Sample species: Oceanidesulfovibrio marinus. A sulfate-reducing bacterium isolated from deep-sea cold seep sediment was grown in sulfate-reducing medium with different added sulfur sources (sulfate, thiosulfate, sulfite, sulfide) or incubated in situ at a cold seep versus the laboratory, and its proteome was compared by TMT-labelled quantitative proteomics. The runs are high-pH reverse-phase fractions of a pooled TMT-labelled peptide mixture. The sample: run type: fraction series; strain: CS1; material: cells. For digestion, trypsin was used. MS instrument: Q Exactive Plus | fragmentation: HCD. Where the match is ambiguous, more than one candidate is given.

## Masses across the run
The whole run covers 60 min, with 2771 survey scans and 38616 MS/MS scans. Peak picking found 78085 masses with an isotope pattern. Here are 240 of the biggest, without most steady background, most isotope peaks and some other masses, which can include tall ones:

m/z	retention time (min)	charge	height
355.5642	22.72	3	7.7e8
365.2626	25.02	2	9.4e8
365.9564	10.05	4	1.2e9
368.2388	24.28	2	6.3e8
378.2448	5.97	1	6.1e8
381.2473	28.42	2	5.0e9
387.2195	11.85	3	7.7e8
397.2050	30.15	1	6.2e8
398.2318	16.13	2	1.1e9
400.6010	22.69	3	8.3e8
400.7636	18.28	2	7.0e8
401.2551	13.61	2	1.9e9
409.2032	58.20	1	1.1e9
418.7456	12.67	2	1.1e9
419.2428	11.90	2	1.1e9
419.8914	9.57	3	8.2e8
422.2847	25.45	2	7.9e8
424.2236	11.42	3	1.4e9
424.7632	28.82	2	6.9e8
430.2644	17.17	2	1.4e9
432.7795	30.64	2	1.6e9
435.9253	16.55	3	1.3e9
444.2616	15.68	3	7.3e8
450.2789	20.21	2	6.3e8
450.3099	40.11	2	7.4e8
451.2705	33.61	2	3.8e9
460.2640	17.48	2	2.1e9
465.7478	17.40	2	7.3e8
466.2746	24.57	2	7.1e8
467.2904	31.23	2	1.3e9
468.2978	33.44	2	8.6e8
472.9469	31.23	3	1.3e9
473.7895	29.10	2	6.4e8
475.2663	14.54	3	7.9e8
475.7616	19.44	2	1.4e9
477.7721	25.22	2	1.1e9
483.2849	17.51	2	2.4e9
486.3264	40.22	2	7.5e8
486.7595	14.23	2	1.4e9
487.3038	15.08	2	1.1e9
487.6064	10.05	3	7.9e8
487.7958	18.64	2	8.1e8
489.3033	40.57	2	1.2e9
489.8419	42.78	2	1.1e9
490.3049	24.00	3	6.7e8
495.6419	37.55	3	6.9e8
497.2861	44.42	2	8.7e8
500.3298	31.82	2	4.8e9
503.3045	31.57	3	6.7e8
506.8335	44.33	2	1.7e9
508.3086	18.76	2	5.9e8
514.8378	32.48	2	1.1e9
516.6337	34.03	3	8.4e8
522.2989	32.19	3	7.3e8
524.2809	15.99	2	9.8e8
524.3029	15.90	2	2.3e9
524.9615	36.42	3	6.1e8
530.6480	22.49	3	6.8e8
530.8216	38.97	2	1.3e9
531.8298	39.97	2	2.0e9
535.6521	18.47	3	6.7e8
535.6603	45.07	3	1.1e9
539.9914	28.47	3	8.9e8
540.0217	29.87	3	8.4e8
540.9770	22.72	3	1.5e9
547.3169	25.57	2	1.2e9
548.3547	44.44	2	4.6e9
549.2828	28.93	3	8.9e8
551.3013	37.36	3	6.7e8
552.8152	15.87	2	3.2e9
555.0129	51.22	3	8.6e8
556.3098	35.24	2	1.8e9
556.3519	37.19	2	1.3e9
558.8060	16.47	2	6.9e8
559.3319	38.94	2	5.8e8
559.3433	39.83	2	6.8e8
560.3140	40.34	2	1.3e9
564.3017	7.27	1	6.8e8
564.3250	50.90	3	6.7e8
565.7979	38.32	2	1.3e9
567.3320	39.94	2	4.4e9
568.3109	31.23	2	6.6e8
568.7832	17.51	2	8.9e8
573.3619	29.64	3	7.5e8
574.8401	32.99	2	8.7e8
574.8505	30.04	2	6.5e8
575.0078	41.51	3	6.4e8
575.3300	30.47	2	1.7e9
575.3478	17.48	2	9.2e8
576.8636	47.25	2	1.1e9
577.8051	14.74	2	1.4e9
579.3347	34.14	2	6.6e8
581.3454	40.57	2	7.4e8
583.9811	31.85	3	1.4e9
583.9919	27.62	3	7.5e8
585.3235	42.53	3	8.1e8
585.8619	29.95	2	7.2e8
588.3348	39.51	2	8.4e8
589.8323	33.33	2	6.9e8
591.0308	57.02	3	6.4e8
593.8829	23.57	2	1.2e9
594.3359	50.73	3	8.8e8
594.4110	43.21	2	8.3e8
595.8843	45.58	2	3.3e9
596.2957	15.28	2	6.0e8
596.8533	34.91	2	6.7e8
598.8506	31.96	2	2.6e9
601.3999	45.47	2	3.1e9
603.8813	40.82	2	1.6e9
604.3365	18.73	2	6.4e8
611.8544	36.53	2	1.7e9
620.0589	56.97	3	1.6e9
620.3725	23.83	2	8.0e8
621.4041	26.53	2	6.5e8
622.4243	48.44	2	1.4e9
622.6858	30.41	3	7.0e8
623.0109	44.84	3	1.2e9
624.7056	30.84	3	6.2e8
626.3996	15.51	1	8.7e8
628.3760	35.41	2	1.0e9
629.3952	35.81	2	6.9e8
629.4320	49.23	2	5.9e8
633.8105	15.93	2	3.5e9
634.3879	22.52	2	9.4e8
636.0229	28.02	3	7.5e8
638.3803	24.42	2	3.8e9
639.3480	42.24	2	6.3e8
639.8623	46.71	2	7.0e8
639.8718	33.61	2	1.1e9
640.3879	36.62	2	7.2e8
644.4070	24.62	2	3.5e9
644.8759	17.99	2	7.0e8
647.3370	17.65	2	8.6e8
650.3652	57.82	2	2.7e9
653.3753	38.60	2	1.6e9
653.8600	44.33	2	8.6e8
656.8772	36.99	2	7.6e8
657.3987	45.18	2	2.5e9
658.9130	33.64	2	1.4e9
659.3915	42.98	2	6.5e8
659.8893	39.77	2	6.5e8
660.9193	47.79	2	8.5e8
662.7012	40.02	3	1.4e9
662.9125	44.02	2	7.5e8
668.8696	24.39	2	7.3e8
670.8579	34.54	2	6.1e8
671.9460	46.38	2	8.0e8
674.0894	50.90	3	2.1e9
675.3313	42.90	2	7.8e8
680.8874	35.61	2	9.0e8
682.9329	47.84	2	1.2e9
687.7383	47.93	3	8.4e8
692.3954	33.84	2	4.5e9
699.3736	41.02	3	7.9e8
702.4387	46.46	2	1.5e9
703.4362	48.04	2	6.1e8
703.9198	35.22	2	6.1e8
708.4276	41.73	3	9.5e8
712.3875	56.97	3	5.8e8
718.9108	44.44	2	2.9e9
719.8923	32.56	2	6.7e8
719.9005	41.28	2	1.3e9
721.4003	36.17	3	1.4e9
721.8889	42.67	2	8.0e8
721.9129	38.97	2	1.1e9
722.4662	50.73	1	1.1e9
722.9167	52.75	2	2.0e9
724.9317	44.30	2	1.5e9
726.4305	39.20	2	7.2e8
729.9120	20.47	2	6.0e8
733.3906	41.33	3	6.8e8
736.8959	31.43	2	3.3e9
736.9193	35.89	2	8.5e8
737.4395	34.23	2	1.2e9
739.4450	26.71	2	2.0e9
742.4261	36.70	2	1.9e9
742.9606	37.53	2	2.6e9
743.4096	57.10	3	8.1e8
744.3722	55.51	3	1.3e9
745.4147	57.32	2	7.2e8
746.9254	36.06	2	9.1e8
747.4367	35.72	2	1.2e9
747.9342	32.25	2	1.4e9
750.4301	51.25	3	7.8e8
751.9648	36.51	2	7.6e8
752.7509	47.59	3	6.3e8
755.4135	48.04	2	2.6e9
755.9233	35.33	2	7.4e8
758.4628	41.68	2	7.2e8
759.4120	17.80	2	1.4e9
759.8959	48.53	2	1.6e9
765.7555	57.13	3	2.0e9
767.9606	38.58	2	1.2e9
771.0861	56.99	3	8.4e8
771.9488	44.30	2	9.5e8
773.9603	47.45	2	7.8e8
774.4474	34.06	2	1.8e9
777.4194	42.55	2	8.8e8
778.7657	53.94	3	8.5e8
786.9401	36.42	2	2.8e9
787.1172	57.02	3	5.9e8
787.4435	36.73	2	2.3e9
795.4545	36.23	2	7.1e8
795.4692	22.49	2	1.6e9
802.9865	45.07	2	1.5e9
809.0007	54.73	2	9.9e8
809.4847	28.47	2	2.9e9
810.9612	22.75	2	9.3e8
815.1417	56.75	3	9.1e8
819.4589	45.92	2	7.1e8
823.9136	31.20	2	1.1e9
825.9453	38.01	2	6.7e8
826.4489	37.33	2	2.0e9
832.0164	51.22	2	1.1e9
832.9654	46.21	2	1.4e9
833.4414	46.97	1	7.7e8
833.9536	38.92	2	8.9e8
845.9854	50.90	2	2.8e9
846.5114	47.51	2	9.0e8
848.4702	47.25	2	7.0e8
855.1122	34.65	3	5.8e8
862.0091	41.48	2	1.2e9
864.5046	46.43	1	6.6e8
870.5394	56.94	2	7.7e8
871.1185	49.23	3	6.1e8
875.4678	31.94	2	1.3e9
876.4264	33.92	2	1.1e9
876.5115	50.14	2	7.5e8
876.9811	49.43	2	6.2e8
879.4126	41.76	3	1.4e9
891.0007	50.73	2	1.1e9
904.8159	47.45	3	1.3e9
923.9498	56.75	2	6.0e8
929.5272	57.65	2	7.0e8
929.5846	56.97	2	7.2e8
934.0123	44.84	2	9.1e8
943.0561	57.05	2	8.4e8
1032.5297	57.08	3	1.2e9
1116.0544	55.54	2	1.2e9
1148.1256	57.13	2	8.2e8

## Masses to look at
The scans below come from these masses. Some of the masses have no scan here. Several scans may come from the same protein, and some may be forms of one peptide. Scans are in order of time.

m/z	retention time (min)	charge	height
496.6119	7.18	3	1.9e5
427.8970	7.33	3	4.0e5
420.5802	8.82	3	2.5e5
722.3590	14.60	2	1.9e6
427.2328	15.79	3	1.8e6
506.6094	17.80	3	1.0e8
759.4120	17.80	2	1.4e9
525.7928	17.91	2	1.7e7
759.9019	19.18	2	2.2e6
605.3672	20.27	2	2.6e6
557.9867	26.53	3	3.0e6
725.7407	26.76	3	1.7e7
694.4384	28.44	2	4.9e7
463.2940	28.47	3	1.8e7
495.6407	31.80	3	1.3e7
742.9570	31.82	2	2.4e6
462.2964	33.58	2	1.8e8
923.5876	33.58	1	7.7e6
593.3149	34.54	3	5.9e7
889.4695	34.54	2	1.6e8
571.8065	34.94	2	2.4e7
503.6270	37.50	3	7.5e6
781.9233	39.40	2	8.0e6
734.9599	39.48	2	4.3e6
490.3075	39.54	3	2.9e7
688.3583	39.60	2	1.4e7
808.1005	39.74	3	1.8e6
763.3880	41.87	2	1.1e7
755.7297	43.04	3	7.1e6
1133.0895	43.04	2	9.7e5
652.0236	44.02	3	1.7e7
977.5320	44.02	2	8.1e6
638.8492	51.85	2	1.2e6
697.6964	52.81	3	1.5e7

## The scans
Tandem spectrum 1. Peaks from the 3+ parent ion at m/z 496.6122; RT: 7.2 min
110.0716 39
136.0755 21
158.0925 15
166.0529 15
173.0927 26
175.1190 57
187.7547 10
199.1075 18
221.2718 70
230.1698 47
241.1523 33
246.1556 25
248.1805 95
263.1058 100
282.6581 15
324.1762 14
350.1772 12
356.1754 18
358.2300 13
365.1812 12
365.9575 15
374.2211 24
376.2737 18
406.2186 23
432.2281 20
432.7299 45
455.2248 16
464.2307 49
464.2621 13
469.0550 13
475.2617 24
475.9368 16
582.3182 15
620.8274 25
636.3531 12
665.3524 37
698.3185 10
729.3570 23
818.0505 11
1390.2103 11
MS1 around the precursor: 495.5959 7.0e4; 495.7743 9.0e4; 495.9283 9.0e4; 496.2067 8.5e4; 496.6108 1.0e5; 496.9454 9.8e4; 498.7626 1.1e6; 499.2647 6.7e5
Peak identities: -
Call: no reliable match

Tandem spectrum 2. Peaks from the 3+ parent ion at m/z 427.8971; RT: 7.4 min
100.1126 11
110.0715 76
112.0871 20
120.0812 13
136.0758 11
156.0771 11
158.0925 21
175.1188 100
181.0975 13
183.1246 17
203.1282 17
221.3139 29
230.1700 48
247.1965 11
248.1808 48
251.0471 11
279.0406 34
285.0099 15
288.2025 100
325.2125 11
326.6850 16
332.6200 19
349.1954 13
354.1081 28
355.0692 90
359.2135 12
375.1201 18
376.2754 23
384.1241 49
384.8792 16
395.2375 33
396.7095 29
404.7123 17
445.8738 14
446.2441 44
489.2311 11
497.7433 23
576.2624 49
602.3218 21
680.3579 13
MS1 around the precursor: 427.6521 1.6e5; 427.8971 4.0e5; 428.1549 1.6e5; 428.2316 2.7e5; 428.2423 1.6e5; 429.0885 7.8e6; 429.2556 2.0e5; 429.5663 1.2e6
Peak identities:
* 110.0715 = imm H
* 112.0871 = imm R-NH3
* 158.0925 = y1-NH3
* 175.1188 = y1
* 230.1700 = whole tag
* 288.2025 = y2
* 359.2135 = b1
* 404.7123 = b5++
* 446.2441 = b2
* 489.2311 = b7-NH3++
* 497.7433 = b7++
* 602.3218 = y5
* 680.3579 = b4
Call: (tmt)-ESPHQADIR
Conf.: 99%
From: Efflux RND transporter permease subunit (E8L03_12225, A0ABX6NHL8)

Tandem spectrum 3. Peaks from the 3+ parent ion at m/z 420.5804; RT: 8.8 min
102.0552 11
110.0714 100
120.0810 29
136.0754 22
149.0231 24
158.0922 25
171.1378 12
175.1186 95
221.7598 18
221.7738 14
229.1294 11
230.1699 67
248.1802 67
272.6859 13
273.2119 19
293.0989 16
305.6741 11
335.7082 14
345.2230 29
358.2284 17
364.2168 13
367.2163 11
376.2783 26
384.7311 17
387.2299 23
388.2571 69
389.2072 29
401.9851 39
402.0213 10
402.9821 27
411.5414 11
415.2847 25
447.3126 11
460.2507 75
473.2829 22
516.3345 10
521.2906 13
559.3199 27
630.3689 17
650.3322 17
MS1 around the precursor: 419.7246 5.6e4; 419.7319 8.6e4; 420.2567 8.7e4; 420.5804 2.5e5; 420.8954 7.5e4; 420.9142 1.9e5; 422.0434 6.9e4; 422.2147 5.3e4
Peak identities:
* 158.0922 = y1-NH3
* 175.1186 = y1
* 229.1294 = y2-NH3
* 230.1699 = whole tag
* 345.2230 = y3
* 415.2847 = b2
* 460.2507 = y4
* 516.3345 = b3
* 559.3199 = y5
* 630.3689 = b4
Call: K(tmt)GTNAVDVAR
Conf.: 90%
From: Efflux RND transporter permease subunit (E8L03_12225, A0ABX6NHL8)

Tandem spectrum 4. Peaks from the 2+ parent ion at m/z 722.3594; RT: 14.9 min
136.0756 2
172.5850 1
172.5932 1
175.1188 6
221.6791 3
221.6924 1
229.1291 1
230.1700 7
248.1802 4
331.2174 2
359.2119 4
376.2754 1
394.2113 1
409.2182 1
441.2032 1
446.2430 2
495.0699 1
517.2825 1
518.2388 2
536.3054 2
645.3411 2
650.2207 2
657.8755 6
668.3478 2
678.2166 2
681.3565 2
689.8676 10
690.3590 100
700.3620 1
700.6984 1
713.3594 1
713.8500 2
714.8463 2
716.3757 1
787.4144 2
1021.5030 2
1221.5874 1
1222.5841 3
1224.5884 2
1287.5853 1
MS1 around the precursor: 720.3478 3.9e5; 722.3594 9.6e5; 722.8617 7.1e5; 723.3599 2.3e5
Peak identities:
* 136.0756 = imm Y
* 175.1188 = y1
* 229.1291 = y2-NH3
* 230.1700 = whole tag
* 331.2174 = a1
* 359.2119 = b1
* 409.2182 = y3
* 446.2430 = b2
* 517.2825 = b3
* 645.3411 = b4
* 690.3590 = parent-CH4SO++
* 713.8500 = parent-NH3++
* 716.3757 = b5
* 787.4144 = b6
* 1021.5030 = y10-CH4SO
Call: (tmt)-ESAQAAM(ox)TYAR
Conf.: 90%
From: Lon protease (lon, A0A6P1ZFG2)

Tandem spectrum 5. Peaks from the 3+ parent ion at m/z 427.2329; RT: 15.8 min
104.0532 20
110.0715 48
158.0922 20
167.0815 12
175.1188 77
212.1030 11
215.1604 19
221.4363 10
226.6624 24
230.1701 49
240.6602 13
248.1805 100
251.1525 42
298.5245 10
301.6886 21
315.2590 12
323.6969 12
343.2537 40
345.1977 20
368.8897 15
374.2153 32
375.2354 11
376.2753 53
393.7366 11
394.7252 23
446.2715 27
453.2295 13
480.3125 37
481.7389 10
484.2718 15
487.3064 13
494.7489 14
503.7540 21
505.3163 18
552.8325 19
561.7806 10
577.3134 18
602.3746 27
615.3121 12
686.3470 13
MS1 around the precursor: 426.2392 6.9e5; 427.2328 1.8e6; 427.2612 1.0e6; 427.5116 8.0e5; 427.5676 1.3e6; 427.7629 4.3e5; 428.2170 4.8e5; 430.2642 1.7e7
Peak identities:
* 104.0532 = imm M
* 158.0922 = y1-NH3
* 175.1188 = y1
* 230.1701 = whole tag
* 251.1525 = b2++
* 375.2354 = y3
* 446.2715 = y4
* 453.2295 = b6++
* 484.2718 = b2-NH3
* 494.7489 = b7-H2O++
* 503.7540 = b7++
* 577.3134 = y5
* 615.3121 = b3-NH3
* 686.3470 = b4-NH3
Call: (tmt)-RDMAMATVR
Conf.: 98%
From: Efflux RND transporter permease subunit (E8L03_12225, A0ABX6NHL8)

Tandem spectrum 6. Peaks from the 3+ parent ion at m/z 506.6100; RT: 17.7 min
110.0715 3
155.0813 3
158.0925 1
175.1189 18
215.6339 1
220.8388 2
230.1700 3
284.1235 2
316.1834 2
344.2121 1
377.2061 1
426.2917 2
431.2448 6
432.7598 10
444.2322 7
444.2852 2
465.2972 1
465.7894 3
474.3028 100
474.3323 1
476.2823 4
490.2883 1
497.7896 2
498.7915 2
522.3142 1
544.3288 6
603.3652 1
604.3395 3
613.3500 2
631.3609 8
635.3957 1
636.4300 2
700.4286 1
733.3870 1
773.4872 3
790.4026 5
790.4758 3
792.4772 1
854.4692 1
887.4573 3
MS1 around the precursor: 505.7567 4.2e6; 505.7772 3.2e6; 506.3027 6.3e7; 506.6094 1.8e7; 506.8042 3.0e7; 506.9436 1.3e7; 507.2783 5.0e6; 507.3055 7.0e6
Peak identities:
* 158.0925 = y1-NH3
* 175.1189 = y1
* 230.1700 = whole tag
* 284.1235 = int(PGE)
* 344.2121 = b1
* 431.2448 = b2
* 444.2322 = y8++
* 476.2823 = y4
* 544.3288 = b3
* 603.3652 = a4
* 604.3395 = y5
* 613.3500 = b4-H2O
* 631.3609 = b4
* 733.3870 = y6
* 790.4026 = y7
* 887.4573 = y8
Call: (tmt)-NSLSPGEQSTIR
Conf.: 99%
From: DUF465 domain-containing protein (DQK91_12040, A0A6P1ZIU7)

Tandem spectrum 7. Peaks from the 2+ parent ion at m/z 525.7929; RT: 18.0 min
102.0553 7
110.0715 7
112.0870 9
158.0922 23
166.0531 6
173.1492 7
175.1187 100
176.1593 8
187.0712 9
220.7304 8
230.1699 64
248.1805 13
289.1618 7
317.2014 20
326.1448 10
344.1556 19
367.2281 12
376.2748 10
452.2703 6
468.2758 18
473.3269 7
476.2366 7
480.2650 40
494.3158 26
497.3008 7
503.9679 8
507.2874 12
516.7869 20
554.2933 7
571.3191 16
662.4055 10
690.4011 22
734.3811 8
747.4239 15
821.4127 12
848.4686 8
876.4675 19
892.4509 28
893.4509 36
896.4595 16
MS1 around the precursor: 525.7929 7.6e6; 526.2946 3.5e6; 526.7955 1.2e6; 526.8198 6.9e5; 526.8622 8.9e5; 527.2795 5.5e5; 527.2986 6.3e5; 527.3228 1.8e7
Peak identities:
* 102.0553 = imm E
* 112.0870 = imm R-NH3
* 158.0922 = y1-NH3
* 175.1187 = y1
* 187.0712 = int(GE)
* 230.1699 = whole tag
* 317.2014 = b1
* 344.1556 = y3-NH3
* 452.2703 = a2
* 480.2650 = b2
* 516.7869 = parent-H2O++
* 554.2933 = y5-NH3
* 571.3191 = y5
* 662.4055 = a4
* 690.4011 = b4
* 734.3811 = y6
* 747.4239 = b5
* 848.4686 = a6
* 876.4675 = b6
Call: (tmt)-SYPIGER
Conf.: 98%
From: NADH-quinone oxidoreductase subunit L (E8L03_00070, A0ABX6NB69)

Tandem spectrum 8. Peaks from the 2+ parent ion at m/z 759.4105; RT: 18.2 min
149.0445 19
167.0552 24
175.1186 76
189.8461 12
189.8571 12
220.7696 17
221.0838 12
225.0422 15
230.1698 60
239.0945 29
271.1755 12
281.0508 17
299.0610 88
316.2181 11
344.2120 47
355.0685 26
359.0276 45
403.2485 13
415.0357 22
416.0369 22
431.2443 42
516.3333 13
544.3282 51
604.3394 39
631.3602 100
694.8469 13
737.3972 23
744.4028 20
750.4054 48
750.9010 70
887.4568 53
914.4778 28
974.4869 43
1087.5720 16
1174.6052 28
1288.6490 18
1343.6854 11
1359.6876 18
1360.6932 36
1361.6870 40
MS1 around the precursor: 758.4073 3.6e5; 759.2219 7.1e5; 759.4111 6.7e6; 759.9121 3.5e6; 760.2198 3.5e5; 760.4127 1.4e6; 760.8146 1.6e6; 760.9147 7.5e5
Same neutral mass as scan 6, in a different charge state and at about the same time. Shared peaks include that scan's b1, b2, b3, b4, y1, y5 and y8.
Peak identities:
* 175.1186 = y1
* 230.1698 = whole tag
* 271.1755 = y2-NH3
* 316.2181 = a1
* 344.2120 = b1
* 403.2485 = a2
* 431.2443 = b2
* 516.3333 = a3
* 544.3282 = b3
* 604.3394 = y5
* 631.3602 = b4
* 750.4054 = parent-H2O++
* 750.9010 = parent-NH3++
* 887.4568 = y8
* 914.4778 = b7
* 974.4869 = y9
* 1087.5720 = y10
* 1174.6052 = y11
Call: (tmt)-NSLSPGEQSTIR
Conf.: 99%
From: DUF465 domain-containing protein (DQK91_12040, A0A6P1ZIU7)

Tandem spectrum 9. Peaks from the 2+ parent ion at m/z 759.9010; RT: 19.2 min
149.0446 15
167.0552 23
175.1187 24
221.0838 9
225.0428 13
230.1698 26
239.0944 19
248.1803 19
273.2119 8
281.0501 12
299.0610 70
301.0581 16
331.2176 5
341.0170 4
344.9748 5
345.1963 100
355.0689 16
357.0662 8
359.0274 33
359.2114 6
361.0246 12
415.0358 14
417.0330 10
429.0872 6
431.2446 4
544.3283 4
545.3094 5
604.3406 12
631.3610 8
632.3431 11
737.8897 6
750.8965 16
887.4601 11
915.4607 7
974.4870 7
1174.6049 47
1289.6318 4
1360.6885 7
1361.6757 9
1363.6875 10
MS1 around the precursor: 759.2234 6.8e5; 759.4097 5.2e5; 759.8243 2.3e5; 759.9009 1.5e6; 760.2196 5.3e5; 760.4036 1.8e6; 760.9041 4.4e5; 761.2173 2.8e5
Compared with scan 6, this peptide measures about 0.98 Da heavier. The peaks in common include scan 6's y1, y5 and y8. Moved by the same mass: that scan's b1 to 345.1963, b3 to 545.3094, b4 to 632.3431.
Peak identities:
* 175.1187 = y1
* 230.1698 = whole tag
* 345.1963 = b1
* 545.3094 = b3
* 604.3406 = y5
* 632.3431 = b4
* 750.8965 = parent-H2O++
* 887.4601 = y8
* 915.4607 = b7
* 974.4870 = y9
* 1174.6049 = y11
Call: (tmt)-N(deam)SLSPGEQSTIR
Conf.: 60%
From: DUF465 domain-containing protein (DQK91_12040, A0A6P1ZIU7), if the peptide is right

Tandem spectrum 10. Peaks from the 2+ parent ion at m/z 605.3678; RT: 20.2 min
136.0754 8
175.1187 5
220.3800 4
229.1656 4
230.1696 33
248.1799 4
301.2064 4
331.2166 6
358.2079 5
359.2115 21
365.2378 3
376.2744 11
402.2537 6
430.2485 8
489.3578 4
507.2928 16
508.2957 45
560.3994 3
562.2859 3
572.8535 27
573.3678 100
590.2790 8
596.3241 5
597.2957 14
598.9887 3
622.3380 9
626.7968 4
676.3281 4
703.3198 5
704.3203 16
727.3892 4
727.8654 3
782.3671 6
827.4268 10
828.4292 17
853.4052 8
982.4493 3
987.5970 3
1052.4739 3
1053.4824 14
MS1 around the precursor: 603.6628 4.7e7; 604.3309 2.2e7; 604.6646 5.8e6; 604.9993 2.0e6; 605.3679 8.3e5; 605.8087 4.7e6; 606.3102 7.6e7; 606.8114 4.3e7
Peak identities:
* 230.1696 = whole tag
* 301.2064 = b1
* 376.2744 = y1
* 402.2537 = b2
* 573.3678 = parent-CH4SO++
Call: (tmt)-ATIATM(ox)K(tmt)
Conf.: 90%
From: Flotillin family protein (E8L03_11735, A0ABX6NIV4)

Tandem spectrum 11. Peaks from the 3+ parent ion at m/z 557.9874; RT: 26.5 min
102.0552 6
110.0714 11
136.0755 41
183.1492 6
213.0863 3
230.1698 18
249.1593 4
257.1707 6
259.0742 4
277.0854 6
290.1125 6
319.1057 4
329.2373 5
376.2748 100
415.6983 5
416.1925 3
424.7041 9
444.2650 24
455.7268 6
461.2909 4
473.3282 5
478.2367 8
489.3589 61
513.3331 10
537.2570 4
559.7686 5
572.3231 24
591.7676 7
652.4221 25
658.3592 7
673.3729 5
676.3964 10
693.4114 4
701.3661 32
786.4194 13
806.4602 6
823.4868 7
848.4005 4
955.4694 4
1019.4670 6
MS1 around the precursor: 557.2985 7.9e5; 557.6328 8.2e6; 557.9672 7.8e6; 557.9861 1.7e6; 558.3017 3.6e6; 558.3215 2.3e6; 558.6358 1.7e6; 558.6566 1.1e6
Peak identities:
* 102.0552 = imm E
* 110.0714 = imm H
* 136.0755 = imm Y
* 230.1698 = whole tag
* 257.1707 = y2++
* 376.2748 = y1
* 513.3331 = y2
* 658.3592 = b4
* 676.3964 = y3
* 786.4194 = b5
Call: (tmt)-LAEDQPIYHK(tmt)
Conf.: 99%
From: Efflux RND transporter permease subunit (E8L03_12225, A0ABX6NHL8)
Probable co-eluting peptide: (tmt)-VDQEM(ox)GNYLK(tmt), charge 3, m/z 557.63; its peaks: b2 444.2650, y2 489.3589, b3 572.3231, y3 652.4221, b4 701.3661, y5 823.4868, b5 848.4005, b7 1019.4670

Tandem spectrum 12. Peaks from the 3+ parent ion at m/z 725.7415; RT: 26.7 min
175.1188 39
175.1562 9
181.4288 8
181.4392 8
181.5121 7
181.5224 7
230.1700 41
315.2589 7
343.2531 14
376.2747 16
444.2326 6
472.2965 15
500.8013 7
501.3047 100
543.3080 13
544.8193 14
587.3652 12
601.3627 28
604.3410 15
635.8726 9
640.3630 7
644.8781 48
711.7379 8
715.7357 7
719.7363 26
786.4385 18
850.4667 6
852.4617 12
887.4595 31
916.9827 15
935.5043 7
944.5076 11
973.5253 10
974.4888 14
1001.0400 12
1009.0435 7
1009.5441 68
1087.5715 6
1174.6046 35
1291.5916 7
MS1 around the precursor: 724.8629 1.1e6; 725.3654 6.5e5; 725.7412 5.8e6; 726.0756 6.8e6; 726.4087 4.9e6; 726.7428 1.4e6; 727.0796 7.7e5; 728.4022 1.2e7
Against scan 6, the neutral mass is about 657.39 Da heavier. The peaks in common include that scan's y1, y5, y8 and y8++.
Peak identities:
* 175.1188 = y1
* 230.1700 = whole tag
* 315.2589 = a1
* 343.2531 = b1
* 444.2326 = y8++
* 472.2965 = b2
* 501.3047 = b5++
* 544.8193 = b6++
* 601.3627 = b7++
* 604.3410 = y5
* 635.8726 = b8-H2O++
* 644.8781 = b8++
* 719.7363 = parent-H2O+++
* 786.4385 = b11++
* 850.4667 = b12++
* 852.4617 = y14++
* 887.4595 = y8
* 916.9827 = y15++
* 935.5043 = b14-H2O++
* 944.5076 = b14++
* 974.4888 = y9
* 1001.0400 = b15++
* 1087.5715 = y10
* 1174.6046 = y11
Call: (tmt)-LEGK(tmt)N(deam)SLSPGEQSTIR
Conf.: 98%
From: DUF465 domain-containing protein (DQK91_12040, A0A6P1ZIU7)

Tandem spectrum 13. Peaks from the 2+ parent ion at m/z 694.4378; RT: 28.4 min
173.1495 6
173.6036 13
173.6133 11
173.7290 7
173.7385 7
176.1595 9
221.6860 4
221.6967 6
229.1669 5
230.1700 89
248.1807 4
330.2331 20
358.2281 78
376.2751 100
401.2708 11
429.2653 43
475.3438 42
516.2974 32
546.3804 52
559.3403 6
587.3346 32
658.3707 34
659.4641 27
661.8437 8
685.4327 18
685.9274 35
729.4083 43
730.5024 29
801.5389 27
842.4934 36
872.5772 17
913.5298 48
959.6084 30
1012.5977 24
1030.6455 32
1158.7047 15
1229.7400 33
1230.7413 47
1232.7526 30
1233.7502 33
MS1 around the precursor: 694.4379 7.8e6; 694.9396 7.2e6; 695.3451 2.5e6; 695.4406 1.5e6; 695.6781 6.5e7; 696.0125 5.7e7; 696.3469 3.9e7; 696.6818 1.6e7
Peak identities:
* 230.1700 = whole tag
* 330.2331 = a1
* 358.2281 = b1
* 376.2751 = y1
* 401.2708 = y6++
* 429.2653 = b2
* 475.3438 = y2
* 516.2974 = b3
* 546.3804 = y3
* 559.3403 = a4
* 587.3346 = b4
* 658.3707 = b5
* 659.4641 = y4
* 685.4327 = parent-H2O++
* 685.9274 = parent-NH3++
* 729.4083 = b6
* 730.5024 = y5
* 801.5389 = y6
* 842.4934 = b7
* 872.5772 = y7
* 913.5298 = b8
* 959.6084 = y8
* 1012.5977 = b9
* 1030.6455 = y9
Call: (tmt)-QASAAALAVK(tmt)
Conf.: 99%
From: Flotillin family protein (E8L03_11735, A0ABX6NIV4)

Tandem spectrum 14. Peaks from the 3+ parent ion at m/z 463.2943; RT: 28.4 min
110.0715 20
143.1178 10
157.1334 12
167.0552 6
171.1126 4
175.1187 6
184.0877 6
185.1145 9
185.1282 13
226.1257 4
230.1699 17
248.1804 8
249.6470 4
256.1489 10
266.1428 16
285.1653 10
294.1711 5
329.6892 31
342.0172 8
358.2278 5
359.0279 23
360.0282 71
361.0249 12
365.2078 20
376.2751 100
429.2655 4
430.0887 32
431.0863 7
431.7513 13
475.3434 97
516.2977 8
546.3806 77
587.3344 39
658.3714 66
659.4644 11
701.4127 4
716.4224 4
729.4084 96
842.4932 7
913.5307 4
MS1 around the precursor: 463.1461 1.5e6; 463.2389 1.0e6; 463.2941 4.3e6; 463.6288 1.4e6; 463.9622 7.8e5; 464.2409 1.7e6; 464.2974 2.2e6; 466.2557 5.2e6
Same neutral mass as scan 13, in a different charge state and at about the same time. The peaks in common include scan 13's b5, b6, b7, b8, y1, y2, y3 and y4.
Peak identities:
* 143.1178 = int(AV-CO)
* 157.1334 = int(AL-CO)
* 171.1126 = int(AV)
* 185.1282 = int(AL)
* 230.1699 = whole tag
* 358.2278 = b1
* 376.2751 = y1
* 429.2655 = b2
* 475.3434 = y2
* 516.2977 = b3
* 546.3806 = y3
* 587.3344 = b4
* 658.3714 = b5
* 659.4644 = y4
* 701.4127 = a6
* 729.4084 = b6
* 842.4932 = b7
* 913.5307 = b8
Call: (tmt)-QASAAALAVK(tmt)
Conf.: 99%
From: Flotillin family protein (E8L03_11735, A0ABX6NIV4)

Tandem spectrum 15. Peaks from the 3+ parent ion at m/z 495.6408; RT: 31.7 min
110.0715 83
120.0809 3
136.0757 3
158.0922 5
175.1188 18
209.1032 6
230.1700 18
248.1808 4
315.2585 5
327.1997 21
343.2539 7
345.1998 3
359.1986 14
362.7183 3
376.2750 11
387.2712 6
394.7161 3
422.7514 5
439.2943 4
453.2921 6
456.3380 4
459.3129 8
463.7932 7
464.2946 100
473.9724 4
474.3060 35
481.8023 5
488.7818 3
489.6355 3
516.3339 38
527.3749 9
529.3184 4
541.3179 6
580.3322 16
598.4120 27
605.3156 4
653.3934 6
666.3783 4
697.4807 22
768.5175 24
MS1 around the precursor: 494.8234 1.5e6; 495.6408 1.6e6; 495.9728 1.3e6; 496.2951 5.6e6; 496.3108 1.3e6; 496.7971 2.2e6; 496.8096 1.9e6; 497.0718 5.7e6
Peak identities:
* 110.0715 = imm H
* 209.1032 = int(AH)
* 230.1700 = whole tag
* 315.2585 = a1
* 327.1997 = y4-CH4SO++
* 343.2539 = b1
* 359.1986 = y4++
* 362.7183 = y5-CH4SO++
* 376.2750 = y1
* 394.7161 = y5++
* 453.2921 = b7++
* 456.3380 = b2
* 459.3129 = y2-CH4SO
* 474.3060 = parent-CH4SO+++
* 481.8023 = b8++
* 489.6355 = parent-H2O+++
* 516.3339 = y3-CH4SO
* 527.3749 = b3
* 580.3322 = y3
* 598.4120 = b4
* 653.3934 = y4-CH4SO
* 697.4807 = b5
* 768.5175 = b6
Call: (tmt)-ILAAVAHGM(ox)K(tmt)
Conf.: 99%
From: Lon protease (lon, A0A6P1ZFG2)

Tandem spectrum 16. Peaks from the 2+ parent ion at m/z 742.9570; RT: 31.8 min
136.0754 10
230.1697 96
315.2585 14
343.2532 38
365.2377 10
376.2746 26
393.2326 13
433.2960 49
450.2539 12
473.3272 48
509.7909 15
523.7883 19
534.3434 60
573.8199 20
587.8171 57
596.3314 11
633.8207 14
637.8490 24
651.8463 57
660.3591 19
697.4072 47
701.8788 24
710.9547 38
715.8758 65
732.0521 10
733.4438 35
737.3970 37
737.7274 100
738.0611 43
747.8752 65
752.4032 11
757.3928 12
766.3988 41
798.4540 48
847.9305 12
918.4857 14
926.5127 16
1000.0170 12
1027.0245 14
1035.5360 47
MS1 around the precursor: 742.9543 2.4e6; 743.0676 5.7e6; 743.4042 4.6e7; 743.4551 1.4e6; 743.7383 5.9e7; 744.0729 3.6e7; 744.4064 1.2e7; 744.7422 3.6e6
Peak identities:
* 230.1697 = whole tag
* 315.2585 = a1
* 343.2532 = b1
* 376.2746 = y1
* 710.9547 = parent-CH4SO++
Call: (tmt)-ILAAVAHGM(ox)K(tmt)
Conf.: 50%
Alternative assignments: (tmt)-LEPGATLPTK(tmt), 10%
From: Lon protease (lon, A0A6P1ZFG2), if the peptide is right

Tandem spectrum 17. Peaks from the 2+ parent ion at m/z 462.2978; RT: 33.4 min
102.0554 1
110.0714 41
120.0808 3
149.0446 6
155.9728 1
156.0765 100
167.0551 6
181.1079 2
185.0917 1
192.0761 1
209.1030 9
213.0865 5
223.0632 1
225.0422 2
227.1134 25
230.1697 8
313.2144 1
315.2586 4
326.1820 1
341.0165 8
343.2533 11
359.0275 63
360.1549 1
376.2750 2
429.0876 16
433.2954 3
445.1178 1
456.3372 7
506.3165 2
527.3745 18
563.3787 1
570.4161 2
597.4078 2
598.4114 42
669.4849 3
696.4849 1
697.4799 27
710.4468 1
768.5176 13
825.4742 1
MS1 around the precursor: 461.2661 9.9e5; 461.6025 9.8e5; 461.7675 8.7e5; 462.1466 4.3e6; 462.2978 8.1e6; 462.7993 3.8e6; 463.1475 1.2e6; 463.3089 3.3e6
Compared with scan 15, the neutral mass is about 561.32 Da lighter. Shared peaks include that scan's b1, b2, b3, b4, b5 and b6.
Peak identities:
* 110.0714 = imm H
* 156.0765 = y1
* 209.1030 = y2-H2O
* 227.1134 = y2
* 230.1697 = whole tag
* 315.2586 = a1
* 326.1820 = y3
* 343.2533 = b1
* 456.3372 = b2
* 527.3745 = b3
* 570.4161 = a4
* 598.4114 = b4
* 669.4849 = a5
* 697.4799 = b5
* 768.5176 = b6
Call: (tmt)-ILAAVAH
Conf.: 99%
From: Lon protease (lon, A0A6P1ZFG2)

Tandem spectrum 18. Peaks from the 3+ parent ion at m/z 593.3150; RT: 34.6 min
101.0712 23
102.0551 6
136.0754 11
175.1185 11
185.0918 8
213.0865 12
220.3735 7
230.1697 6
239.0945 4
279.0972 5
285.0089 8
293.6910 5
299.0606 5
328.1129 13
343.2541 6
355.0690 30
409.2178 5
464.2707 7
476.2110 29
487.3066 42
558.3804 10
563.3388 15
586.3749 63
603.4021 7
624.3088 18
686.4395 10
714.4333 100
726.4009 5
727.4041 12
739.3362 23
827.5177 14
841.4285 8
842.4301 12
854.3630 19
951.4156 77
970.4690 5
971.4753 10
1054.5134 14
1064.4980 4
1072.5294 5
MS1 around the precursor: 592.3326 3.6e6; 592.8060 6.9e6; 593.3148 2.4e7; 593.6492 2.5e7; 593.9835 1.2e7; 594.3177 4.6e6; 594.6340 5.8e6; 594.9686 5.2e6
Peak identities:
* 101.0712 = imm Q
* 136.0754 = imm Y
* 175.1185 = y1
* 185.0918 = int(PD-CO)
* 213.0865 = int(PD)
* 230.1697 = whole tag
* 328.1129 = int(PDD)
* 343.2541 = b1
* 409.2178 = y3
* 476.2110 = y8++
* 487.3066 = b3
* 558.3804 = a4
* 586.3749 = b4
* 624.3088 = y5
* 686.4395 = a5
* 714.4333 = b5
* 739.3362 = y6
* 827.5177 = b6
* 854.3630 = y7
* 951.4156 = y8
* 1064.4980 = y9
Call: (tmt)-LSGVQIPDDNTAYR
Conf.: 99%
From: NADH-quinone oxidoreductase subunit L (E8L03_00070, A0ABX6NB69)

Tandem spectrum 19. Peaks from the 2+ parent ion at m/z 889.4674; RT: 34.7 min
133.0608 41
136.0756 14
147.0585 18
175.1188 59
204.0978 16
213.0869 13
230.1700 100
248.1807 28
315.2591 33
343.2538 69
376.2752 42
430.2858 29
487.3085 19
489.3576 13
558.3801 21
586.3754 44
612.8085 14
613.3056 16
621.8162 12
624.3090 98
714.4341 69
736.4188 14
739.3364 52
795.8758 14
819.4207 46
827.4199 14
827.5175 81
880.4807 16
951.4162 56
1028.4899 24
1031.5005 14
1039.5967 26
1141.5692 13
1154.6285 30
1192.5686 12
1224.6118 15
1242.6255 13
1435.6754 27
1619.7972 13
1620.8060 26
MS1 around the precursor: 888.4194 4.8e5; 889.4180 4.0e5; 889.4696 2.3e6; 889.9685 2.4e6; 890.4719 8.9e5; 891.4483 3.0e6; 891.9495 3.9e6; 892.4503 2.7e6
Same neutral mass as scan 18, in a different charge state and at about the same time. Shared peaks include scan 18's b3, b4, b5, b6, y1, y5, y6 and y8.
Peak identities:
* 136.0756 = imm Y
* 175.1188 = y1
* 213.0869 = int(PD)
* 230.1700 = whole tag
* 315.2591 = a1
* 343.2538 = b1
* 430.2858 = b2
* 487.3085 = b3
* 558.3801 = a4
* 586.3754 = b4
* 624.3090 = y5
* 714.4341 = b5
* 739.3364 = y6
* 827.5175 = b6
* 951.4162 = y8
* 1039.5967 = b8
* 1154.6285 = b9
* 1192.5686 = y10
* 1435.6754 = y13
Call: (tmt)-LSGVQIPDDNTAYR
Conf.: 99%
From: NADH-quinone oxidoreductase subunit L (E8L03_00070, A0ABX6NB69)

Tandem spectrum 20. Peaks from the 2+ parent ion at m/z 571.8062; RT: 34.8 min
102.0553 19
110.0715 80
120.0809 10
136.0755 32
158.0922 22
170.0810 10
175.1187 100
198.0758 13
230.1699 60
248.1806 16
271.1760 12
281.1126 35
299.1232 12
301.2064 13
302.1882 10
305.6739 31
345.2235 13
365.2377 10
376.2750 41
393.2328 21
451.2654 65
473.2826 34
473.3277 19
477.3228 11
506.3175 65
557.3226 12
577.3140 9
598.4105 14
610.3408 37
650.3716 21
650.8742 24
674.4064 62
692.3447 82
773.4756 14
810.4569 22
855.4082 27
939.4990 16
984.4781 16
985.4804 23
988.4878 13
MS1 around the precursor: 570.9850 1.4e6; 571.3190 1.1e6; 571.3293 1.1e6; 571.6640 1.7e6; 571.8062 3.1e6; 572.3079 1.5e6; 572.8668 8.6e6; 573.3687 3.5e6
Peak identities:
* 102.0553 = imm E
* 120.0809 = imm F
* 136.0755 = imm Y
* 158.0922 = y1-NH3
* 175.1187 = y1
* 230.1699 = whole tag
* 271.1760 = y2-NH3
* 301.2064 = b1
* 451.2654 = y3
* 577.3140 = b3
* 692.3447 = b4
* 855.4082 = b5
Call: (tmt)-AFEDYLR
Conf.: 98%
From: Efflux RND transporter permease subunit (E8L03_12225, A0ABX6NHL8)

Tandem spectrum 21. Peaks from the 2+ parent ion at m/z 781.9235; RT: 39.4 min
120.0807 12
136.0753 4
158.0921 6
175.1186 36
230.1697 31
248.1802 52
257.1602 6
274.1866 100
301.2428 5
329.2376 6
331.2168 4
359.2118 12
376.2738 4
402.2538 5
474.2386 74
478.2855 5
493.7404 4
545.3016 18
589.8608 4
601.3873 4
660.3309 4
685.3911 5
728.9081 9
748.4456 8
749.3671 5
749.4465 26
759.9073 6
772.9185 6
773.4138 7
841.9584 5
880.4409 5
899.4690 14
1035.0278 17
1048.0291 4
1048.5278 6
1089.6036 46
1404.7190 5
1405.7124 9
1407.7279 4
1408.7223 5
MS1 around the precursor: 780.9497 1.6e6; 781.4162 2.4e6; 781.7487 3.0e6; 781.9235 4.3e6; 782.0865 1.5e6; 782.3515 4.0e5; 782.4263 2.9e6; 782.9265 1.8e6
Peak identities:
* 120.0807 = imm F
* 158.0921 = y1-NH3
* 175.1186 = y1
* 230.1697 = whole tag
* 257.1602 = y2-NH3
* 274.1866 = y2
* 331.2168 = a1
* 359.2118 = b1
* 474.2386 = b2
* 545.3016 = y10++
* 772.9185 = parent-H2O++
* 773.4138 = parent-NH3++
* 1089.6036 = y10
Call: (tmt)-EDPFNATLTAVR
Conf.: 90%
From: Efflux RND transporter permease subunit (E8L03_12225, A0ABX6NHL8)

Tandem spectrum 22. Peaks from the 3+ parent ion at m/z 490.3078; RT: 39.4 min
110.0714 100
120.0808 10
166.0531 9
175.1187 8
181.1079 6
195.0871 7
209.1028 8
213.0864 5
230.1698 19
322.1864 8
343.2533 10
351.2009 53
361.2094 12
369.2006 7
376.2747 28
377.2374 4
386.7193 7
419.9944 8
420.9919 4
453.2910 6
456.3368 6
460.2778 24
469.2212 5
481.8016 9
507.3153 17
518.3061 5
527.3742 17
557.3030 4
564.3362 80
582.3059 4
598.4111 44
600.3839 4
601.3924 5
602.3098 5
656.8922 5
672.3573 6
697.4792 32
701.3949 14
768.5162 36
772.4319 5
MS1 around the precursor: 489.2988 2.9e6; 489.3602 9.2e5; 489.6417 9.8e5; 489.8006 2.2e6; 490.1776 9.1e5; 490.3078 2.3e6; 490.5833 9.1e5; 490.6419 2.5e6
Relative to scan 15, the neutral mass is about 16.00 Da lighter. Shared peaks include that scan's b2, b3, b4, b5, b6, b7++, b8++ and y1. Moved by the same mass, divided by the ion's charge: that scan's y3 to 564.3362, y4++ to 351.2009, y5++ to 386.7193.
Peak identities:
* 110.0714 = imm H
* 181.1079 = int(AH-CO)
* 195.0871 = int(HG)
* 209.1028 = int(AH)
* 230.1698 = whole tag
* 343.2533 = b1
* 351.2009 = y4++
* 376.2747 = y1
* 386.7193 = y5++
* 453.2910 = b7++
* 456.3368 = b2
* 481.8016 = b8++
* 507.3153 = y2
* 527.3742 = b3
* 564.3362 = y3
* 598.4111 = b4
* 697.4792 = b5
* 701.3949 = y4
* 768.5162 = b6
* 772.4319 = y5
Call: (tmt)-ILAAVAHGMK(tmt)
Conf.: 99%
From: Lon protease (lon, A0A6P1ZFG2)

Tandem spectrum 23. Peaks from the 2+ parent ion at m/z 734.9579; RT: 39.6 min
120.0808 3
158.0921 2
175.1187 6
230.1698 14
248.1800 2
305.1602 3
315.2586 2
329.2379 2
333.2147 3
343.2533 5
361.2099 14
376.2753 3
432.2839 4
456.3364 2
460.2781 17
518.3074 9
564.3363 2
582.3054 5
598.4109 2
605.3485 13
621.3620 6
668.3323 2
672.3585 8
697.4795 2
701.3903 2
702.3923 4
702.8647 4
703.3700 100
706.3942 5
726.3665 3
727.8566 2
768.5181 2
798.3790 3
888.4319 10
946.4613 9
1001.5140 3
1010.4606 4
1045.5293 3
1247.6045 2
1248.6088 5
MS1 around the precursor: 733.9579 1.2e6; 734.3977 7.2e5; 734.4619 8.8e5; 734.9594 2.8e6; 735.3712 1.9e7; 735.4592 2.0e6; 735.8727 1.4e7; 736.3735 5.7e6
The same neutral mass as scan 22, at another charge and at about the same time. Recurring here: scan 22's b1, b2, b4, b5, b6, y1, y3 and y4.
Peak identities:
* 230.1698 = whole tag
* 315.2586 = a1
* 343.2533 = b1
* 376.2753 = y1
* 456.3364 = b2
* 564.3363 = y3
* 598.4109 = b4
* 697.4795 = b5
* 701.3903 = y4
* 768.5181 = b6
Call: (tmt)-ILAAVAHGMK(tmt)
Conf.: 90%
From: Lon protease (lon, A0A6P1ZFG2)

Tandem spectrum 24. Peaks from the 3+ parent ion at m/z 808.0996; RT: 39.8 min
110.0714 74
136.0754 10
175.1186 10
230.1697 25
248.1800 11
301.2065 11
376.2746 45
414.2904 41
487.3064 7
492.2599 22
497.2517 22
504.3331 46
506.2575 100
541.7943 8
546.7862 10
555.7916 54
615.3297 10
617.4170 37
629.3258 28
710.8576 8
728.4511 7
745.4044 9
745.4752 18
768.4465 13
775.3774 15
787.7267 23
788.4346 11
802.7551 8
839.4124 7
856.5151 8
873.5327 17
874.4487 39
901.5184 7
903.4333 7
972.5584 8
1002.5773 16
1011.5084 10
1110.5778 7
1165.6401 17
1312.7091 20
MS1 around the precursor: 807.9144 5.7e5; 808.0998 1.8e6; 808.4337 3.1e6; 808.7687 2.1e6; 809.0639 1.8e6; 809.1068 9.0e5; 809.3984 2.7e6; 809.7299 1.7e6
Peak identities:
* 110.0714 = imm H
* 136.0754 = imm Y
* 230.1697 = whole tag
* 301.2065 = b1
* 376.2746 = y1
* 414.2904 = b2
* 487.3064 = y2-NH3
* 497.2517 = b6-H2O++
* 504.3331 = y2
* 506.2575 = b6++
* 546.7862 = b7-H2O++
* 555.7916 = b7++
* 617.4170 = y3
* 629.3258 = b8++
* 710.8576 = b9++
* 728.4511 = y4-NH3
* 745.4044 = b4
* 745.4752 = y4
* 775.3774 = b10++
* 839.4124 = b11++
* 856.5151 = y5-NH3
* 873.5327 = y5
* 874.4487 = b5
* 903.4333 = b12++
* 1002.5773 = y6
* 1011.5084 = b6
* 1110.5778 = b7
* 1165.6401 = y7
* 1312.7091 = y8
Call: (tmt)-ALW(ox)EEHVFYEQQLQK(tmt)
Conf.: 75%
From: DUF465 domain-containing protein (DQK91_12040, A0A6P1ZIU7), if the peptide is right

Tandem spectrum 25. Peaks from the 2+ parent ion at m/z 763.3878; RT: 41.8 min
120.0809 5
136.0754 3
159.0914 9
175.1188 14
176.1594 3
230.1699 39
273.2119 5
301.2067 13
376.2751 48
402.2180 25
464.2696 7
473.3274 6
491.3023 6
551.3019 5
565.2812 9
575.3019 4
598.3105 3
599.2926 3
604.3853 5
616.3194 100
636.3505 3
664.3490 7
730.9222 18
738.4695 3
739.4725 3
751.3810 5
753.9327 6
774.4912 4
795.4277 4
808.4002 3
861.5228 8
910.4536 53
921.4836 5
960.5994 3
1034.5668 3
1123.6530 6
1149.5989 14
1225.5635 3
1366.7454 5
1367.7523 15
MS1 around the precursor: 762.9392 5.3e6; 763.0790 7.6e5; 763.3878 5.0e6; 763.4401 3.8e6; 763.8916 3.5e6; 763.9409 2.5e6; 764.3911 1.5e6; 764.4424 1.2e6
Peak identities:
* 136.0754 = imm Y
* 159.0914 = imm W
* 175.1188 = y1
* 230.1699 = whole tag
* 273.2119 = a1
* 301.2067 = b1
* 464.2696 = b2
* 551.3019 = b3
* 598.3105 = y5-H2O
* 599.2926 = y5-NH3
* 616.3194 = y5
* 795.4277 = b5
* 910.4536 = b6
* 1225.5635 = y10
Call: (tmt)-AYSLMDPSWAR
Conf.: 99%
From: asparagine synthase (glutamine-hydrolyzing) (E8L03_19605, A0ABX6NJZ8)
Probable co-eluting peptide: (tmt)-GDYVSGLLDK(tmt), charge 2, m/z 762.94; its peaks: y1 376.2751, b2 402.2180, y2 491.3023, b3 565.2812, y3 604.3853, b4 664.3490, b5 751.3810, y5 774.4912, b6 808.4002, y6 861.5228, b7 921.4836, b8 1034.5668, y8 1123.6530, b9 1149.5989

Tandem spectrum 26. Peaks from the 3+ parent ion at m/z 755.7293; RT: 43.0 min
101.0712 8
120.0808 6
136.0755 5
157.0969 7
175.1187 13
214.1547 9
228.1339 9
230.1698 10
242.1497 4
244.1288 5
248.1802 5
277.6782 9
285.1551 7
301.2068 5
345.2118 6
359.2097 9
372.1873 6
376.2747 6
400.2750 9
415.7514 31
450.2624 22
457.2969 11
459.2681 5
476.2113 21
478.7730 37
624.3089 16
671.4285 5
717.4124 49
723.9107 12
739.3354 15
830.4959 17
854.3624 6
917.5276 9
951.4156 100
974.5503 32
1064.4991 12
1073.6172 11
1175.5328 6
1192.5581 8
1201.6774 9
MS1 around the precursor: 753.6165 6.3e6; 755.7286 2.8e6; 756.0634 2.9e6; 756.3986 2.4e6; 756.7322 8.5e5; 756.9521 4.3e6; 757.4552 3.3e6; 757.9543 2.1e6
Relative to scan 18, the neutral mass is about 487.24 Da heavier. Recurring here: that scan's y1, y5, y6, y7, y8, y8++ and y9. Moved by the same mass: that scan's b1 to 830.4959 (b6 here), b3 to 974.5503 (b8 here), b4 to 1073.6172 (b9 here), b5 to 1201.6774 (b10 here).
Peak identities:
* 101.0712 = imm Q
* 136.0755 = imm Y
* 157.0969 = int(VG)
* 175.1187 = y1
* 214.1547 = int(QI-CO)
* 228.1339 = int(VQ)
* 230.1698 = whole tag
* 242.1497 = int(QI)
* 244.1288 = int(SGV)
* 285.1551 = int(GVQ)
* 301.2068 = b1
* 372.1873 = int(SGVQ)
* 400.2750 = b2
* 457.2969 = b3
* 476.2113 = y8++
* 624.3089 = y5
* 717.4124 = b5
* 739.3354 = y6
* 830.4959 = b6
* 854.3624 = y7
* 917.5276 = b7
* 951.4156 = y8
* 974.5503 = b8
* 1064.4991 = y9
* 1073.6172 = b9
* 1175.5328 = y10-NH3
* 1192.5581 = y10
* 1201.6774 = b10
Call: (tmt)-AVGPYLSGVQIPDDNTAYR
Conf.: 99%
From: NADH-quinone oxidoreductase subunit L (E8L03_00070, A0ABX6NB69)

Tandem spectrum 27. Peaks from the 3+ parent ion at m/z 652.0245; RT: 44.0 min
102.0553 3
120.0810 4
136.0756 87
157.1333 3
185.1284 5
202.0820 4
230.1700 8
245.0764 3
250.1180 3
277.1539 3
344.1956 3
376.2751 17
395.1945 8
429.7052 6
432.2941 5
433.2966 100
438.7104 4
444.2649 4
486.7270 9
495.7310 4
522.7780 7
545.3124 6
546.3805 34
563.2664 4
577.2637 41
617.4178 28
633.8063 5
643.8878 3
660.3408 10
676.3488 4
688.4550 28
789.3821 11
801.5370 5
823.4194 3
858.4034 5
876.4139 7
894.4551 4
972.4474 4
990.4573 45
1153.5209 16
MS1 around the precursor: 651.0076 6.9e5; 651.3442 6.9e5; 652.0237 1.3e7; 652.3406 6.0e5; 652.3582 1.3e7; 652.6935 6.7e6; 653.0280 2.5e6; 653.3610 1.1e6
Peak identities:
* 102.0553 = imm E
* 136.0756 = imm Y
* 157.1333 = int(LA-CO)
* 185.1284 = int(LA)
* 202.0820 = int(SN)
* 230.1700 = whole tag
* 245.0764 = int(DE)
* 277.1539 = int(YL)
* 376.2751 = y1
* 433.2966 = y2
* 444.2649 = b2
* 545.3124 = b3
* 546.3805 = y3
* 617.4178 = y4
* 660.3408 = b4
* 688.4550 = y5
* 789.3821 = b5
* 801.5370 = y6
* 858.4034 = b6-H2O
* 876.4139 = b6
* 972.4474 = b7-H2O
* 990.4573 = b7
* 1153.5209 = b8
Call: (tmt)-DVTDESNYLAALGK(tmt)
Conf.: 99%
From: Flotillin family protein (E8L03_11735, A0ABX6NIV4)

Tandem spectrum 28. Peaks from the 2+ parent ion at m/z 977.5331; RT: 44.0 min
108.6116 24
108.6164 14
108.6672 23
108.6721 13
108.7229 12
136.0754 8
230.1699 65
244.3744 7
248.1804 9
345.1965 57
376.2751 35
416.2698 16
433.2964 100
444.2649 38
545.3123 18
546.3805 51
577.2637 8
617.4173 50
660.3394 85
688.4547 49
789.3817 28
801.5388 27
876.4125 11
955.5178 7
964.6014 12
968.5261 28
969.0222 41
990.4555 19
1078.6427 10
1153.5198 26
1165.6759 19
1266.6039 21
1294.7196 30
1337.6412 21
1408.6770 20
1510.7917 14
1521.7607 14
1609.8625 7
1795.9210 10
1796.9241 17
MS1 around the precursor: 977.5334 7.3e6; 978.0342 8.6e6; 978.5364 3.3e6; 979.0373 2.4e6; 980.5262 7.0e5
Same neutral mass as scan 27, at another charge and at about the same time. Recurring here: that scan's b7, b8, y1, y2, y3, y4, y5 and y6.
Peak identities:
* 136.0754 = imm Y
* 230.1699 = whole tag
* 345.1965 = b1
* 376.2751 = y1
* 416.2698 = a2
* 433.2964 = y2
* 444.2649 = b2
* 545.3123 = b3
* 546.3805 = y3
* 617.4173 = y4
* 660.3394 = b4
* 688.4547 = y5
* 789.3817 = b5
* 801.5388 = y6
* 876.4125 = b6
* 964.6014 = y7
* 968.5261 = parent-H2O++
* 969.0222 = parent-NH3++
* 990.4555 = b7
* 1078.6427 = y8
* 1153.5198 = b8
* 1165.6759 = y9
* 1266.6039 = b9
* 1294.7196 = y10
* 1337.6412 = b10
* 1408.6770 = b11
* 1510.7917 = y12
* 1521.7607 = b12
* 1609.8625 = y13
Call: (tmt)-DVTDESNYLAALGK(tmt)
Conf.: 99%
From: Flotillin family protein (E8L03_11735, A0ABX6NIV4)

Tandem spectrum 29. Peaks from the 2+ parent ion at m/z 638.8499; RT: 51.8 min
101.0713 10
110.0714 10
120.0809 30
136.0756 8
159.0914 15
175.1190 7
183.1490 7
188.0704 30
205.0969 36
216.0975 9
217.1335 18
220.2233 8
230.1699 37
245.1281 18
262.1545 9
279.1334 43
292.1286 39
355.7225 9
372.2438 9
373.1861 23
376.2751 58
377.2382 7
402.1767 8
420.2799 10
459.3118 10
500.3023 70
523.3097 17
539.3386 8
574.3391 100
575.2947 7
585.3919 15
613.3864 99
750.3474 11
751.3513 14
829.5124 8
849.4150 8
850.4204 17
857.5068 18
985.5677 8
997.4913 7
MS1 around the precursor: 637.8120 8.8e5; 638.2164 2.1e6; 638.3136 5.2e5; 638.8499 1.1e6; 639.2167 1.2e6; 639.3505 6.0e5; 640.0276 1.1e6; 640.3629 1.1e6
Peak identities:
* 101.0713 = imm Q
* 120.0809 = imm F
* 159.0914 = imm W
* 205.0969 = y1
* 230.1699 = whole tag
* 292.1286 = y2
* 372.2438 = b2
* 373.1861 = int(PFQ)
* 402.1767 = y3-H2O
* 500.3023 = b3
* 585.3919 = a4
* 613.3864 = b4
* 829.5124 = a6
* 857.5068 = b6
* 985.5677 = b7
Call: (tmt)-AAQLPFQSW
Conf.: 99%
From: NADH-quinone oxidoreductase subunit L (E8L03_00070, A0ABX6NB69)

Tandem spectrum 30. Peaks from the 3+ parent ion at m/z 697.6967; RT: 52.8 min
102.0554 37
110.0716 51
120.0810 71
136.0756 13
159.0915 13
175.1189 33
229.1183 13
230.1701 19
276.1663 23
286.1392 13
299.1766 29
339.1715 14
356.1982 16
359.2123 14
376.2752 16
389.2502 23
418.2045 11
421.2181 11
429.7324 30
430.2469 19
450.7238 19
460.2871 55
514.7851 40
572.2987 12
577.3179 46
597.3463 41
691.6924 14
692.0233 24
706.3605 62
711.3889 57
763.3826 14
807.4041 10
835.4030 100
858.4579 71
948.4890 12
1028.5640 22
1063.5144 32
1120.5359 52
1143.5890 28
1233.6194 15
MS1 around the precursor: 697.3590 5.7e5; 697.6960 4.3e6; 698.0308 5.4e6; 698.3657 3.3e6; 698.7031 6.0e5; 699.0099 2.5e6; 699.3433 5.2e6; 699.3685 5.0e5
Peak identities:
* 102.0554 = imm E
* 110.0716 = imm H
* 120.0810 = imm F
* 175.1189 = y1
* 229.1183 = int(LD)
* 230.1701 = whole tag
* 276.1663 = y2
* 286.1392 = int(LDG)
* 299.1766 = y5++
* 356.1982 = y6++
* 359.2123 = b1
* 389.2502 = y3
* 421.2181 = y7-NH3++
* 429.7324 = y7++
* 430.2469 = b2
* 460.2871 = y4
* 514.7851 = y9++
* 572.2987 = y10++
* 577.3179 = b3
* 597.3463 = y5
* 691.6924 = parent-H2O+++
* 692.0233 = parent-NH3+++
* 706.3605 = b4
* 711.3889 = y6
* 807.4041 = a5
* 835.4030 = b5
* 858.4579 = y7
* 948.4890 = b6
* 1028.5640 = y9
* 1063.5144 = b7
* 1120.5359 = b8
* 1143.5890 = y10
* 1233.6194 = b9
Call: (tmt)-EAFEELDGLFNHAITR
Conf.: 99%
From: asparagine synthase (glutamine-hydrolyzing) (E8L03_19605, A0ABX6NJZ8)

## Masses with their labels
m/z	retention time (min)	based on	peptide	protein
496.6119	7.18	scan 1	unassigned	-
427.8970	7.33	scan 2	(tmt)-ESPHQADIR	Efflux RND transporter permease subunit (A0ABX6NHL8)
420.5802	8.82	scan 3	K(tmt)GTNAVDVAR	Efflux RND transporter permease subunit (A0ABX6NHL8)
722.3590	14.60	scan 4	(tmt)-ESAQAAM(ox)TYAR	lon
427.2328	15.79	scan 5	(tmt)-RDMAMATVR	Efflux RND transporter permease subunit (A0ABX6NHL8)
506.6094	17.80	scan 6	(tmt)-NSLSPGEQSTIR	DUF465 domain-containing protein (A0A6P1ZIU7)
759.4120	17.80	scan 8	(tmt)-NSLSPGEQSTIR	DUF465 domain-containing protein (A0A6P1ZIU7)
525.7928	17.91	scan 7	(tmt)-SYPIGER	NADH-quinone oxidoreductase subunit L (A0ABX6NB69)
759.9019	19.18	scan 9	(tmt)-N(deam)SLSPGEQSTIR (uncertain)	DUF465 domain-containing protein (A0A6P1ZIU7), if the peptide is right
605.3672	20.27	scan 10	(tmt)-ATIATM(ox)K(tmt)	Flotillin family protein (A0ABX6NIV4)
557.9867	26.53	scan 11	(tmt)-LAEDQPIYHK(tmt)	Efflux RND transporter permease subunit (A0ABX6NHL8)
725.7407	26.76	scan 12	(tmt)-LEGK(tmt)N(deam)SLSPGEQSTIR	DUF465 domain-containing protein (A0A6P1ZIU7)
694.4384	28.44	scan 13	(tmt)-QASAAALAVK(tmt)	Flotillin family protein (A0ABX6NIV4)
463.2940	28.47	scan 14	(tmt)-QASAAALAVK(tmt)	Flotillin family protein (A0ABX6NIV4)
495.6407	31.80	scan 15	(tmt)-ILAAVAHGM(ox)K(tmt)	lon
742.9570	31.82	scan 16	(tmt)-ILAAVAHGM(ox)K(tmt) (uncertain)	lon, if the peptide is right
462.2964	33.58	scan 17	(tmt)-ILAAVAH	lon
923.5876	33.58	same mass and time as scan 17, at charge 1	(tmt)-ILAAVAH	lon
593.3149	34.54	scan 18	(tmt)-LSGVQIPDDNTAYR	NADH-quinone oxidoreductase subunit L (A0ABX6NB69)
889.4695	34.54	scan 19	(tmt)-LSGVQIPDDNTAYR	NADH-quinone oxidoreductase subunit L (A0ABX6NB69)
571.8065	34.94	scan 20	(tmt)-AFEDYLR	Efflux RND transporter permease subunit (A0ABX6NHL8)
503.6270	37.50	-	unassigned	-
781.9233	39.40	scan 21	(tmt)-EDPFNATLTAVR	Efflux RND transporter permease subunit (A0ABX6NHL8)
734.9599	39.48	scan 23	(tmt)-ILAAVAHGMK(tmt)	lon
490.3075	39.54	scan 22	(tmt)-ILAAVAHGMK(tmt)	lon
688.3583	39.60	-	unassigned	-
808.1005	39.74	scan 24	(tmt)-ALW(ox)EEHVFYEQQLQK(tmt) (uncertain)	DUF465 domain-containing protein (A0A6P1ZIU7), if the peptide is right
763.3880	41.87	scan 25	(tmt)-AYSLMDPSWAR	asparagine synthase (glutamine-hydrolyzing) (A0ABX6NJZ8)
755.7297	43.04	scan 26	(tmt)-AVGPYLSGVQIPDDNTAYR	NADH-quinone oxidoreductase subunit L (A0ABX6NB69)
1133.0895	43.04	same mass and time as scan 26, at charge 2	(tmt)-AVGPYLSGVQIPDDNTAYR	NADH-quinone oxidoreductase subunit L (A0ABX6NB69)
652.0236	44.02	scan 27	(tmt)-DVTDESNYLAALGK(tmt)	Flotillin family protein (A0ABX6NIV4)
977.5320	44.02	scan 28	(tmt)-DVTDESNYLAALGK(tmt)	Flotillin family protein (A0ABX6NIV4)
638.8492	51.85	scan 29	(tmt)-AAQLPFQSW	NADH-quinone oxidoreductase subunit L (A0ABX6NB69)
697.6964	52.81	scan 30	(tmt)-EAFEELDGLFNHAITR	asparagine synthase (glutamine-hydrolyzing) (A0ABX6NJZ8)

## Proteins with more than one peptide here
- Scans 2, 3, 5, 11, 20 and 21: 6 peptides of Efflux RND transporter permease subunit (E8L03_12225, A0ABX6NHL8). These scans cover residues 95-103, 325-334, 454-465, 627-633, 664-672 and 853-862 of its 1090 residues.
- Scans 4, 15, 17, 22 and 23: 3 peptides of Lon protease (lon, A0A6P1ZFG2). These scans cover residues 667-677 and 754-763 of its 808 residues. Scan 16 may belong here too.
- Scans 6, 8 and 12: 2 peptides of DUF465 domain-containing protein (DQK91_12040, A0A6P1ZIU7). These scans cover residues 36-51 of its 76 residues. Scans 9 and 24 may belong here too.
- Scans 7, 18, 19, 26 and 29: 4 peptides of NADH-quinone oxidoreductase subunit L (E8L03_00070, A0ABX6NB69). These scans cover residues 272-280, 477-483 and 581-599 of its 644 residues.
- Scans 10, 13, 14, 27 and 28: 3 peptides of Flotillin family protein (E8L03_11735, A0ABX6NIV4). These scans cover residues 146-152, 189-202 and 278-287 of its 532 residues.
- Scans 25 and 30: 2 peptides of asparagine synthase (glutamine-hydrolyzing) (E8L03_19605, A0ABX6NJZ8). These scans cover residues 174-189 and 434-444 of its 538 residues.